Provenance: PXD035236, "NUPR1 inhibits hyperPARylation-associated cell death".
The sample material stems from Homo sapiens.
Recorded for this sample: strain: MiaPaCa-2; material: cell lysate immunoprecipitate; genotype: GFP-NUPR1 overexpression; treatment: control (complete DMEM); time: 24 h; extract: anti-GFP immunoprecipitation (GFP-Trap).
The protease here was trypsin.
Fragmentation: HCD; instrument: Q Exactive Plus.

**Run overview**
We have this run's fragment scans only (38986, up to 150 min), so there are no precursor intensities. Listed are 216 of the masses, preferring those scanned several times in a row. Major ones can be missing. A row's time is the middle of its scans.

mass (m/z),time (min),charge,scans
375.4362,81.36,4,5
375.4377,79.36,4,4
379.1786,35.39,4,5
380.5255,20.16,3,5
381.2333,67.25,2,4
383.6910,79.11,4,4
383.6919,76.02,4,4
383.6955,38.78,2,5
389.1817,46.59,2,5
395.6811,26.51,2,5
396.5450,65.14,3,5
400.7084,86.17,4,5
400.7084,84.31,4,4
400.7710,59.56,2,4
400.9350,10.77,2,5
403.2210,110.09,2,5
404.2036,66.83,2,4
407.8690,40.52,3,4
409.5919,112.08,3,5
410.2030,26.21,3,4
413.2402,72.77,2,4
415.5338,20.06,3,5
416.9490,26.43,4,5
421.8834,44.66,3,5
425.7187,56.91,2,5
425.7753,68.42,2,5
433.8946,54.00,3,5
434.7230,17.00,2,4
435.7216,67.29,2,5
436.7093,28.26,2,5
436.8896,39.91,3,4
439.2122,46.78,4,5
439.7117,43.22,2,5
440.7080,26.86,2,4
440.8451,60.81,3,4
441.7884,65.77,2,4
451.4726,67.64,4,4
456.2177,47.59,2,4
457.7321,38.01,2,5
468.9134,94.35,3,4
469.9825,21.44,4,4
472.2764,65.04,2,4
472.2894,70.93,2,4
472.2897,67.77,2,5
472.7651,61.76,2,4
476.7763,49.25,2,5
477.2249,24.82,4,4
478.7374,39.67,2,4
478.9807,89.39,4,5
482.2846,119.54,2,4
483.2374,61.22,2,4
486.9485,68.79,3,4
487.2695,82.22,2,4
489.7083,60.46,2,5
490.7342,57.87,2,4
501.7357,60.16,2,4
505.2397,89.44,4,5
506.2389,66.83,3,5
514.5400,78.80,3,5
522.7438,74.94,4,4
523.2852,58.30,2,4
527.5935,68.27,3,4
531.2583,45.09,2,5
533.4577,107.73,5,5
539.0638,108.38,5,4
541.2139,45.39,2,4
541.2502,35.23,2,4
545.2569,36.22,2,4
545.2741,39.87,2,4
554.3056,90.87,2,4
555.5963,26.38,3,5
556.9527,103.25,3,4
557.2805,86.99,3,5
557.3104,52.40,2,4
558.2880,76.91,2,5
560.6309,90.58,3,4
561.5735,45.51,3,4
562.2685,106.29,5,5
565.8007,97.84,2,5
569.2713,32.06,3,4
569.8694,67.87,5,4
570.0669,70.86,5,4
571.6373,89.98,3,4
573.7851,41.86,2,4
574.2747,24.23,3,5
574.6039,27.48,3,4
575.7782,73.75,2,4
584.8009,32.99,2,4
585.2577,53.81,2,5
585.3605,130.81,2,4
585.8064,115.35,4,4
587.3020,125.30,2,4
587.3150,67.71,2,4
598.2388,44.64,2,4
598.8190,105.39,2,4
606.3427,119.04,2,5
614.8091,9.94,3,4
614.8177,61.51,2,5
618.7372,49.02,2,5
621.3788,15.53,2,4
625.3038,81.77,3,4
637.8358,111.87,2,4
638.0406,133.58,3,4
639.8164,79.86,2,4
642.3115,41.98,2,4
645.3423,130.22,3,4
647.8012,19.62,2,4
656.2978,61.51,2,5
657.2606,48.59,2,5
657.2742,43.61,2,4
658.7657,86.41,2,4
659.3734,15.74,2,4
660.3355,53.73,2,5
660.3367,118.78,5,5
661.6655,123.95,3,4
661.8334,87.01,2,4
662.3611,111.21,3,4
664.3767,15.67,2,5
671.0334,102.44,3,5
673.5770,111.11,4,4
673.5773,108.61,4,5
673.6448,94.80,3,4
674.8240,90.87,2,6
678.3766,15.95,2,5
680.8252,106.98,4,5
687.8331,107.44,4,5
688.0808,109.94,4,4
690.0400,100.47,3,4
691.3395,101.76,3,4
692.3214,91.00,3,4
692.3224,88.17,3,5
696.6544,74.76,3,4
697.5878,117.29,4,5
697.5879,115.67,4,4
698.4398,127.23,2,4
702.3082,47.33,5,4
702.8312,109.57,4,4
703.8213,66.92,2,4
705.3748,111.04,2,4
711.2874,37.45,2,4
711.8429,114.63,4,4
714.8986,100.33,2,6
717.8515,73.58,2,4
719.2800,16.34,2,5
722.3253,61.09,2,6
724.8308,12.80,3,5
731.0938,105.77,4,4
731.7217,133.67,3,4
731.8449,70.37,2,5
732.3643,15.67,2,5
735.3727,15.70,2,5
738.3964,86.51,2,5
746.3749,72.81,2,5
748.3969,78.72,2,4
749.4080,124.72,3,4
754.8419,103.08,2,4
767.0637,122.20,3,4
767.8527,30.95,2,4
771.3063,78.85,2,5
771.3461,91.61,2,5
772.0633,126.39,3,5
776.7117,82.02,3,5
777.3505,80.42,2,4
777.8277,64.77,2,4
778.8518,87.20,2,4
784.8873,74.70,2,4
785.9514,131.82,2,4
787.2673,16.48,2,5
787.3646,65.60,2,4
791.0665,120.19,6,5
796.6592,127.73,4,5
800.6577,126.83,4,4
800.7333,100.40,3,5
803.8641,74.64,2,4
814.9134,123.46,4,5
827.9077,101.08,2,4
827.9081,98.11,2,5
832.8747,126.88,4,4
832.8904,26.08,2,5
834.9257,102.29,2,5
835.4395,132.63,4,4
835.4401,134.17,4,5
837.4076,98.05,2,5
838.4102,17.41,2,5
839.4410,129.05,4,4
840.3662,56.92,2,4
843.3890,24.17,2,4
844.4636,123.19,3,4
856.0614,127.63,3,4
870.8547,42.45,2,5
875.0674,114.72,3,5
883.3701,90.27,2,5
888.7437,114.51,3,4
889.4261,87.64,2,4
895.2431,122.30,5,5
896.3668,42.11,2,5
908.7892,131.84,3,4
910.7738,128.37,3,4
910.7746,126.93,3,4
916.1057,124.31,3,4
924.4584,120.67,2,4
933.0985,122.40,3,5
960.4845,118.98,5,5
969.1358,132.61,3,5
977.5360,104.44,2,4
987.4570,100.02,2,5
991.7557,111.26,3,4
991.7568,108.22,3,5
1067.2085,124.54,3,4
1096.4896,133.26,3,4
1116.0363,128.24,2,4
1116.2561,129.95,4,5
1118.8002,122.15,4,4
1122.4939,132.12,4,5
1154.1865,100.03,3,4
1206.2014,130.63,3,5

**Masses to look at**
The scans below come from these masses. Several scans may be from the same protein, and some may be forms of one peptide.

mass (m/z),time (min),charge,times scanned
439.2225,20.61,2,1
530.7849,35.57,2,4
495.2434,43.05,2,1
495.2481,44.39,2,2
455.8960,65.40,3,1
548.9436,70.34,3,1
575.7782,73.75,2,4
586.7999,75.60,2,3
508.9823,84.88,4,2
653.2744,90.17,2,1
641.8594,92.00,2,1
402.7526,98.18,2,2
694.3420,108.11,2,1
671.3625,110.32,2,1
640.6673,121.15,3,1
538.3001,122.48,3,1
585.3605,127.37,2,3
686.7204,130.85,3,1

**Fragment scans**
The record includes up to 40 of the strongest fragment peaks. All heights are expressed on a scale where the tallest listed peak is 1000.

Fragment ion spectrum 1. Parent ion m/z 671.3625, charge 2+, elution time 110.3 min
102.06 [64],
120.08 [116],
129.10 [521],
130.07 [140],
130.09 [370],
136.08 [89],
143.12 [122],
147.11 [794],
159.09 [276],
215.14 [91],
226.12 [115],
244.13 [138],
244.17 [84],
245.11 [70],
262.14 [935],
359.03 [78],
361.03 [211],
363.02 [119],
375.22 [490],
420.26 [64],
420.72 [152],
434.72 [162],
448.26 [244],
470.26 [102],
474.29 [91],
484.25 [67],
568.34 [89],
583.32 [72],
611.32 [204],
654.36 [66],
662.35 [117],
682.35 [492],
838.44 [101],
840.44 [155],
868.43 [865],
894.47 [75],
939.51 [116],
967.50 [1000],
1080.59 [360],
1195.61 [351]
Fragment assignments: 102.06: immonium E; 129.10: y1-H2O; 130.09: y1-NH3; 147.11: y1; 375.22: y3; 434.72: b7^2; 474.29: y4; 484.25: b8^2; 662.35: p-H2O^2; 840.44: a7; 868.43: b7; 939.51: a8; 967.50: b8; 1195.61: b10
Match: KVM[Oxidation]HLQDVEVK [0.90]

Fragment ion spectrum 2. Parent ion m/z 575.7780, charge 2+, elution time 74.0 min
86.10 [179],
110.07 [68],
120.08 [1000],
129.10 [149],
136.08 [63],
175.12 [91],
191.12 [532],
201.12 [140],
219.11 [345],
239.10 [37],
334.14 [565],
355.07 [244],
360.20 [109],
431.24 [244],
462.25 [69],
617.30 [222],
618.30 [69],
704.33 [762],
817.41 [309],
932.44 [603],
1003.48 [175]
Fragment assignments: 86.10: immonium L/I; 120.08: immonium F; 175.12: y1; 191.12: a2; 201.12: internal LS; 219.11: b2; 334.14: b3; 360.20: y3; 431.24: y4; 617.30: y5; 704.33: y6; 817.41: y7; 932.44: y8; 1003.48: y9
Match: FADLSE[Carbamidomethyl]AANR [0.90]

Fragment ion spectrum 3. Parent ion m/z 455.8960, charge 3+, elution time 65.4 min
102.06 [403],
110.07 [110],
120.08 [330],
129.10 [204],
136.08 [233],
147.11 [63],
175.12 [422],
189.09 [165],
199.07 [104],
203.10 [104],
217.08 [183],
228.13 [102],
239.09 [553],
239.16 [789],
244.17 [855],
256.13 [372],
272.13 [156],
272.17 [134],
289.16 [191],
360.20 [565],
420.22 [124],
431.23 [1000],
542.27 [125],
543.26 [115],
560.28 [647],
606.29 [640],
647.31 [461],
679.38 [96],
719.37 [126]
Relative to scan 2, the neutral mass is about 215.12 Da heavier. Shared peaks include scan 2's y1, y3 and y4.
Fragment assignments: 102.06: immonium E; 120.08: immonium F; 175.12: y1; 189.09: internal SE-CO; 199.07: internal SE-H2O; 217.08: internal SE; 256.13: b2-NH3; 272.13: y2-NH3; 289.16: y2; 360.20: y3; 420.22: b3; 431.23: y4; 542.27: y5-H2O; 543.26: y5-NH3; 560.28: y5; 606.29: b5; 647.31: y6; 719.37: b6
Match: [Carbamidomethyl]-SKFADLSEAANR [0.50]; or SK[Carbamidomethyl]FADLSEAANR [0.20]
The site of the modification is ambiguous.

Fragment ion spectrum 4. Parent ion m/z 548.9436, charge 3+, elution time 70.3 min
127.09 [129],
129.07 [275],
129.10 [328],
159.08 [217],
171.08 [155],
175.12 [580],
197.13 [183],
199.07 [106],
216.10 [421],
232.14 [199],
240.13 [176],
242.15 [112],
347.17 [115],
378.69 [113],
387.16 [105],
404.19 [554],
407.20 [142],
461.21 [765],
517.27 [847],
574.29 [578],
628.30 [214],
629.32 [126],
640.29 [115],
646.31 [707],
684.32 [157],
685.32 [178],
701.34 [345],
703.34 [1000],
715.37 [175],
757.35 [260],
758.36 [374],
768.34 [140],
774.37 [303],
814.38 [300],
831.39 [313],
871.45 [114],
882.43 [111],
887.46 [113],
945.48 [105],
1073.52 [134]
Fragment assignments: none made
Match: unidentified

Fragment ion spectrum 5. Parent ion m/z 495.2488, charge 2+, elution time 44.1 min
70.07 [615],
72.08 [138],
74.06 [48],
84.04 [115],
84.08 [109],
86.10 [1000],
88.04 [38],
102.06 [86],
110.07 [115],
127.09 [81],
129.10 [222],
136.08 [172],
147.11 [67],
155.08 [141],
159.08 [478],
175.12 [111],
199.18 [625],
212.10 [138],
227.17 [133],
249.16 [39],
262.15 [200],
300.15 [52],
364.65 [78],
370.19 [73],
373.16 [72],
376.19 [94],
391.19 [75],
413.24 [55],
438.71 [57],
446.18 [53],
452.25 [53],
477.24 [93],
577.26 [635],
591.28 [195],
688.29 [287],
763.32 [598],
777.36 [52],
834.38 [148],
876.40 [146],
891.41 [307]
Fragment assignments: 84.04: immonium E-H2O; 86.10: immonium L/I; 102.06: immonium E; 175.12: y1; 199.18: a2; 227.17: b2; 262.15: y2; 300.15: internal LE[Carbamidomethyl]; 373.16: y6-H2O^2; 391.19: y3; 413.24: b3; 438.71: y7^2; 452.25: b4-H2O; 577.26: y5; 763.32: y6; 876.40: y7
Match: LLE[Carbamidomethyl]GEESR [0.75]

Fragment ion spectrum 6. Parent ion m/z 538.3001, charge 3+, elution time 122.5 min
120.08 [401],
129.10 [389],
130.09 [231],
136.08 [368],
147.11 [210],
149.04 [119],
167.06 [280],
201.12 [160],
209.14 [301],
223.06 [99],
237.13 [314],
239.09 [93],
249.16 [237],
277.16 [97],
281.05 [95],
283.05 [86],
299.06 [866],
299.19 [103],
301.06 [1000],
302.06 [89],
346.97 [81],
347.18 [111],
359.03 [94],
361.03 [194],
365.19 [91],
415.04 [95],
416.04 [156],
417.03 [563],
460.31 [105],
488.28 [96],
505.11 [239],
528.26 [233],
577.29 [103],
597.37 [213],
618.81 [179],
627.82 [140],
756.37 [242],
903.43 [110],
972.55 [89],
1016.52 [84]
Fragment assignments: 120.08: immonium F; 129.10: y1-H2O; 130.09: y1-NH3; 136.08: immonium Y; 147.11: y1; 201.12: internal TV; 209.14: a2; 237.13: b2; 249.16: internal YL-CO; 277.16: internal YL; 299.19: y5^2; 347.18: b3-H2O; 365.19: b3; 460.31: y4; 528.26: b4; 577.29: b9^2; 597.37: y5; 618.81: b10-H2O^2; 627.82: b10^2; 756.37: b6; 903.43: b7; 972.55: y8; 1016.52: b8
Match: HVQYLDFLHTVIK [0.99]

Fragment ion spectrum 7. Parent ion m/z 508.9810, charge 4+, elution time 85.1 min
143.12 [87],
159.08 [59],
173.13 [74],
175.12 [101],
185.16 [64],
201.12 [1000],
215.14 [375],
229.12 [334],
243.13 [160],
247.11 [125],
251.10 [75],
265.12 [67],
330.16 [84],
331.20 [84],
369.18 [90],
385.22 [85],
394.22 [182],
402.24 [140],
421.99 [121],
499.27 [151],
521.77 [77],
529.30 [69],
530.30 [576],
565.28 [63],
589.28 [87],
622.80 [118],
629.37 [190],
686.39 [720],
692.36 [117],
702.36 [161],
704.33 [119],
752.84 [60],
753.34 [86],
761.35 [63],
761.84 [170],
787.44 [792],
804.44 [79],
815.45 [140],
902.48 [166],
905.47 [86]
Fragment assignments: none made
Match: none found

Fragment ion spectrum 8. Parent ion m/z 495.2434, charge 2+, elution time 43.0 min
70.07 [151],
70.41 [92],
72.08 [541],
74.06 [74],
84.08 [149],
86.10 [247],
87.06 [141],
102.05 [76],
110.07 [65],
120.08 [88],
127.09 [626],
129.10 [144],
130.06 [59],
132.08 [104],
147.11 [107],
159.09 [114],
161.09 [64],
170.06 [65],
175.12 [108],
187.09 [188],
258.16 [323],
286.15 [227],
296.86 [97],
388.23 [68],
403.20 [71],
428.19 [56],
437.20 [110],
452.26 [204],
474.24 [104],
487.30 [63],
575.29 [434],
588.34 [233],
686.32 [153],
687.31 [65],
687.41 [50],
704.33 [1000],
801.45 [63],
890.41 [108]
Fragment assignments: 72.08: immonium V; 74.06: immonium T; 87.06: immonium N; 102.05: immonium E; 159.09: immonium W; 175.12: y1; 258.16: a2; 286.15: b2; 403.20: y3; 437.20: y7-NH3^2; 474.24: y4; 575.29: y5; 686.32: y6-H2O; 687.31: y6-NH3; 704.33: y6; 890.41: y7
Match: VWETANNR [0.99]
Probable second peptide in the scan: STNVTVAAAR/2 at m/z 495.27, with 388.23: y4; 487.30: y5; 588.34: y6; 687.41: y7; 801.45: y8

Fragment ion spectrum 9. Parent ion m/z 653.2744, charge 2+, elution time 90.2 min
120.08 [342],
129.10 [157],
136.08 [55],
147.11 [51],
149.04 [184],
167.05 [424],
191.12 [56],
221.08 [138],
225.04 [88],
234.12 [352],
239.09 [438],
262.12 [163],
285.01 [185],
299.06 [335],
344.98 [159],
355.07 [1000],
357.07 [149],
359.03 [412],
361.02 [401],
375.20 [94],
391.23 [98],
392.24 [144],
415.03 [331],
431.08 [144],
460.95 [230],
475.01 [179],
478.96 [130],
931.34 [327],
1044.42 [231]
Fragment assignments: 120.08: immonium F; 129.10: y1-H2O; 136.08: immonium Y; 147.11: y1; 234.12: a2; 262.12: b2; 375.20: b3; 931.34: y8
Match: NFLSYDC[Carbamidomethyl]GSDK [0.90]

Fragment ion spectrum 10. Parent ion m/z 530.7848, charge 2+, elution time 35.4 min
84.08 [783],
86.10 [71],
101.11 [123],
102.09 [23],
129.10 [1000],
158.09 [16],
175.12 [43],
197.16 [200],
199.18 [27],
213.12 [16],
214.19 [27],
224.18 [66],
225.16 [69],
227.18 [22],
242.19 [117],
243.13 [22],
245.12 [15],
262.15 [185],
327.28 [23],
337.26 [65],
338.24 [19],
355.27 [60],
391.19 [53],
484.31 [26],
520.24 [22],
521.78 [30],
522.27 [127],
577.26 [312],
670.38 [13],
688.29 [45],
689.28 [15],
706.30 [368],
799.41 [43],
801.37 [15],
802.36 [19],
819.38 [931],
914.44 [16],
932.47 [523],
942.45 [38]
Fragment assignments: 84.08: immonium K-NH3; 86.10: immonium L/I; 101.11: a1; 158.09: y1-NH3; 175.12: y1; 199.18: internal LL-CO; 214.19: a2; 224.18: b2-H2O; 225.16: b2-NH3; 227.18: internal LL; 242.19: b2; 243.13: internal LE; 245.12: y2-NH3; 262.15: y2; 327.28: a3; 337.26: b3-H2O; 338.24: b3-NH3; 355.27: b3; 391.19: y3; 484.31: b4; 520.24: y4; 521.78: p-H2O^2; 522.27: p-NH3^2; 577.26: y5; 670.38: b6; 688.29: y6-H2O; 706.30: y6; 799.41: b7; 801.37: y7-H2O; 802.36: y7-NH3; 819.38: y7; 932.47: y8
Match: KLLEGEESR [0.99]

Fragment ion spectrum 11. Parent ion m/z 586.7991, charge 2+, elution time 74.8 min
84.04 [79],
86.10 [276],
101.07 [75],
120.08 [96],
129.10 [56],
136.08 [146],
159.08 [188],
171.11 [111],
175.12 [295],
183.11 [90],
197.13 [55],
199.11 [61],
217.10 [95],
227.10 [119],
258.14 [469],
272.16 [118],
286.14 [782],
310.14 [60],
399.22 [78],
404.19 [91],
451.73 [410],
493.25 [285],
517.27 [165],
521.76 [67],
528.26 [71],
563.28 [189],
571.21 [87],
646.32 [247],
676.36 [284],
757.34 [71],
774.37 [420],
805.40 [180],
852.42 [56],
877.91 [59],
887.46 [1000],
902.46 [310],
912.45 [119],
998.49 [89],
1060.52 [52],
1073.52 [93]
Fragment assignments: 84.04: immonium E-H2O; 86.10: immonium L/I; 101.07: immonium Q; 175.12: y1; 258.14: a2; 286.14: b2; 399.22: b3; 404.19: y3; 517.27: y4; 528.26: y8-H2O^2; 646.32: y5; 757.34: y6-NH3; 774.37: y6; 887.46: y7; 1073.52: y8
Match: VE[Carbamidomethyl]LQELNDR [0.90]

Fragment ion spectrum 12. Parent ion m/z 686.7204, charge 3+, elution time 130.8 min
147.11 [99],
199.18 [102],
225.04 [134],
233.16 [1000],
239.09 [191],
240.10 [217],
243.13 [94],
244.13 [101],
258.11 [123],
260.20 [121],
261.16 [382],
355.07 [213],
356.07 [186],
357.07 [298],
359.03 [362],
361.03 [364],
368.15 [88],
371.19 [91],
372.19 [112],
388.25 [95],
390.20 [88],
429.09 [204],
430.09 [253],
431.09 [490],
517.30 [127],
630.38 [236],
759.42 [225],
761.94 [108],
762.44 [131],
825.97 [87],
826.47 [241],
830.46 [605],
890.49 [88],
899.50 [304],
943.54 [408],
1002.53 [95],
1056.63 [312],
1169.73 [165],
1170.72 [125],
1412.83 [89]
Fragment assignments: 147.11: y1; 233.16: a2; 240.10: internal EQ-H2O; 243.13: internal LE; 244.13: internal N[Deamidated]K; 258.11: internal EQ; 260.20: y2; 261.16: b2; 371.19: internal LEQ; 372.19: b3-H2O; 388.25: y3; 390.20: b3; 517.30: y4; 630.38: y5; 759.42: y6; 761.94: y13-H2O^2; 825.97: y14-H2O^2; 826.47: y14-NH3^2; 830.46: y7; 890.49: y15-H2O^2; 899.50: y15^2; 943.54: y8; 1002.53: b8; 1056.63: y9; 1412.83: y12
Match: FLEQQN[Deamidated]KILLAELEQLK [0.90]

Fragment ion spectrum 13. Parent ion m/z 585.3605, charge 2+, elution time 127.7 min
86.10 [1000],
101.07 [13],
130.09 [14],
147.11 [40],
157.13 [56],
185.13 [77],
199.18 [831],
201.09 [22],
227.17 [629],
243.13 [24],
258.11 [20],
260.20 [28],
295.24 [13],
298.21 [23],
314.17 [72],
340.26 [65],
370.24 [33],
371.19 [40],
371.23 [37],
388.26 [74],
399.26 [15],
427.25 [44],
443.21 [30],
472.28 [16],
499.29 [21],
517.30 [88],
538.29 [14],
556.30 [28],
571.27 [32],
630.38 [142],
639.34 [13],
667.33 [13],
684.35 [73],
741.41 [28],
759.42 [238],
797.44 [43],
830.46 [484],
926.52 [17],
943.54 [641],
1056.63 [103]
Compared with scan 12, this peptide measures about 888.43 Da lighter. Shared peaks include that scan's y2, y3, y4, y5, y6, y7, y8 and y9.
Fragment assignments: 86.10: immonium L/I; 101.07: immonium Q; 130.09: y1-NH3; 147.11: y1; 157.13: internal LA-CO; 185.13: internal LA; 199.18: a2; 201.09: internal AE; 227.17: b2; 243.13: internal EL; 258.11: internal EQ; 260.20: y2; 298.21: internal LLA; 314.17: internal LAE; 340.26: b3; 370.24: y3-H2O; 371.23: y3-NH3; 388.26: y3; 427.25: internal LLAE; 443.21: internal AELE; 472.28: y8^2; 499.29: y4-H2O; 517.30: y4; 630.38: y5; 741.41: y6-H2O; 759.42: y6; 830.46: y7; 926.52: y8-NH3; 943.54: y8; 1056.63: y9
Match: ILLAELEQLK [0.99]

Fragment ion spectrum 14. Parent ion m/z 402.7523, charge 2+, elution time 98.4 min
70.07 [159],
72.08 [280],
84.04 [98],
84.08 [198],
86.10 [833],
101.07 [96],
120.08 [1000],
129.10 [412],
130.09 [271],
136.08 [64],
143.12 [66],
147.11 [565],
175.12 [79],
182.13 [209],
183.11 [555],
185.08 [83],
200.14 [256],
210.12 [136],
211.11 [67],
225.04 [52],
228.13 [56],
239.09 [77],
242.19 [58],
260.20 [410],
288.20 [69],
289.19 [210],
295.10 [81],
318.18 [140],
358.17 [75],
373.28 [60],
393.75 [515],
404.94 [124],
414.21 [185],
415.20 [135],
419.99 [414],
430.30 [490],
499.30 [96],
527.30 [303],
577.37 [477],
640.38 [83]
Fragment assignments: 72.08: immonium V; 84.04: immonium Q-NH3; 84.08: immonium K-NH3; 86.10: immonium L/I; 101.07: a1; 120.08: immonium F; 129.10: y1-H2O; 130.09: y1-NH3; 147.11: y1; 200.14: a2; 210.12: b2-H2O; 211.11: b2-NH3; 228.13: b2; 242.19: y2-H2O; 260.20: y2; 289.19: y5^2; 318.18: internal FGI; 358.17: b3-NH3; 373.28: y3; 393.75: p-H2O^2; 414.21: b4-H2O; 415.20: b4-NH3; 430.30: y4; 527.30: b5-H2O; 577.37: y5; 640.38: b6-H2O
Match: QVFGILK [0.99]

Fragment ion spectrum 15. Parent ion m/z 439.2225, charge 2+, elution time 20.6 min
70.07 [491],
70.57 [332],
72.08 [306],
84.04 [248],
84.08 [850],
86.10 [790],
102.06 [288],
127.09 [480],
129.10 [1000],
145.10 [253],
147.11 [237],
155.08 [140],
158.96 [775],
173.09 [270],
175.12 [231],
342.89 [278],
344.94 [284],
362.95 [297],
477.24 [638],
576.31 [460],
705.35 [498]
Fragment assignments: 72.08: immonium V; 84.04: immonium E-H2O; 102.06: immonium E; 145.10: a2; 155.08: b2-H2O; 173.09: b2; 175.12: y1; 477.24: y4; 576.31: y5; 705.35: y6
Match: ATEVSSQR [0.99]

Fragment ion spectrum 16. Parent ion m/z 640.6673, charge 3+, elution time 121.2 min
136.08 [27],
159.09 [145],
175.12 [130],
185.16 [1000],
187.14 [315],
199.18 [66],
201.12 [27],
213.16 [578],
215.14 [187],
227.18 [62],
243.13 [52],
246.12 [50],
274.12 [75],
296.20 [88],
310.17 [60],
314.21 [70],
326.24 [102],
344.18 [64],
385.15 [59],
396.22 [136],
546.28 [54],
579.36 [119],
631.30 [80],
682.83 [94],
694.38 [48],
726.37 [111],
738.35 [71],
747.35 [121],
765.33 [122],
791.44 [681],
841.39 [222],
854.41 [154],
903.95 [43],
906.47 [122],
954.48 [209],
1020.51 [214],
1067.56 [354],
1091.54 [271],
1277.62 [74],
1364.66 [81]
Fragment assignments: 136.08: immonium Y; 159.09: immonium W; 175.12: y1; 185.16: a2; 187.14: internal TL-CO; 201.12: internal VT; 213.16: b2; 215.14: internal TL; 243.13: internal LE; 246.12: internal SW-CO; 274.12: internal SW; 296.20: b3-H2O; 314.21: b3; 344.18: internal TLE; 396.22: y6^2; 546.28: y9^2; 579.36: y4; 682.83: y11^2; 694.38: y5; 738.35: y12-H2O^2; 747.35: y12^2; 791.44: y6; 854.41: y14^2; 903.95: y15^2; 906.47: y7; 1020.51: y8; 1091.54: y9; 1277.62: y10; 1364.66: y11
Match: LVTLESWANDPDYLKR [0.99]
Probable second peptide in the scan: IVLLDSSLEYK/2 at m/z 640.36, with 310.17: y2; 326.24: b3; 726.37: y6; 841.39: y7; 954.48: y8; 1067.56: y9

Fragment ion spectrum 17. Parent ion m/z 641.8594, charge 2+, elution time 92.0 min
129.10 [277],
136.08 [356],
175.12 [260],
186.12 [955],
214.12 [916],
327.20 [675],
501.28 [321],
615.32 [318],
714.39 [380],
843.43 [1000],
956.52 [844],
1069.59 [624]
Fragment assignments: 175.12: y1; 186.12: a2; 214.12: b2; 327.20: b3; 501.28: y4; 615.32: y5; 714.39: y6; 843.43: y7; 956.52: y8; 1069.59: y9
Match: NVLIEVNPQTR [0.99]

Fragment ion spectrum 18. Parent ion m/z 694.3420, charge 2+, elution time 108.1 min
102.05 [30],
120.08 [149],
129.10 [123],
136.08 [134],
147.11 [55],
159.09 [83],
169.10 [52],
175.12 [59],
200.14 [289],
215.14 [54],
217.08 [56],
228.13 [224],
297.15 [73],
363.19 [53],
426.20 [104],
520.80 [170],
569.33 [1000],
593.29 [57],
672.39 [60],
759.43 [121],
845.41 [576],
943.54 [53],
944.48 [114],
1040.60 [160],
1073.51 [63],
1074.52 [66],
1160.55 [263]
Fragment assignments: 102.05: immonium E; 159.09: immonium W; 175.12: y1; 200.14: a2; 217.08: internal SE; 228.13: b2; 297.15: b3-H2O; 426.20: b4-H2O; 845.41: y6; 944.48: y7; 1160.55: y9
Match: NLSEVPQC[Carbamidomethyl]VWR [0.95]

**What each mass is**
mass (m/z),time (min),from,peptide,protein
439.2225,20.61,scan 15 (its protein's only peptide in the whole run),ATEVSSQR,PDE8A (rests on one peptide)
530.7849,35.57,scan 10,KLLEGEESR,VIM (or a close relative)
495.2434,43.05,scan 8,VWETANNR,WDR43
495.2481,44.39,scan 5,LLE[Carbamidomethyl]GEESR (uncertain),"VIM (or a close relative), if the peptide is right"
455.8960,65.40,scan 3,[Carbamidomethyl]-SKFADLSEAANR (uncertain),"VIM, if the peptide is right"
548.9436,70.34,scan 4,unknown,-
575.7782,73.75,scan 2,FADLSE[Carbamidomethyl]AANR,VIM
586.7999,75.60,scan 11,VE[Carbamidomethyl]LQELNDR,VIM (or a close relative)
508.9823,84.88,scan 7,unknown,-
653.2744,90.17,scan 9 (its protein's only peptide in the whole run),NFLSYDC[Carbamidomethyl]GSDK,ULBP3 (rests on one peptide)
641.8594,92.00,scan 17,NVLIEVNPQTR,EMG1
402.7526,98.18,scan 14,QVFGILK,ITPR3 (or a close relative)
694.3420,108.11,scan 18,NLSEVPQC[Carbamidomethyl]VWR,LRRC40
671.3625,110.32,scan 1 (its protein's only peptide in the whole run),KVM[Oxidation]HLQDVEVK,TRIM4 (rests on one peptide)
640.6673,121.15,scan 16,LVTLESWANDPDYLKR,RSPRY1
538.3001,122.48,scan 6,HVQYLDFLHTVIK,ITPR3
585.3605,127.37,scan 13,ILLAELEQLK,VIM
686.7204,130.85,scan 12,FLEQQN[Deamidated]KILLAELEQLK,VIM

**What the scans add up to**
- Scans 2, 10, 11, 12 and 13: 5 peptides of Vimentin (VIM, P08670). These scans cover residues 105-113, 123-139, 295-304 and 402-410 of its 466 residues. 2 of the peptides could also come from a close relative. Scans 3 and 5 may belong here too.
- Scans 6 and 14: 2 peptides of Inositol 1,4,5-trisphosphate-gated calcium channel ITPR3 (ITPR3, Q14573). These scans cover residues 517-523 and 1296-1308 of its 2671 residues. 1 of the peptides could also come from a close relative.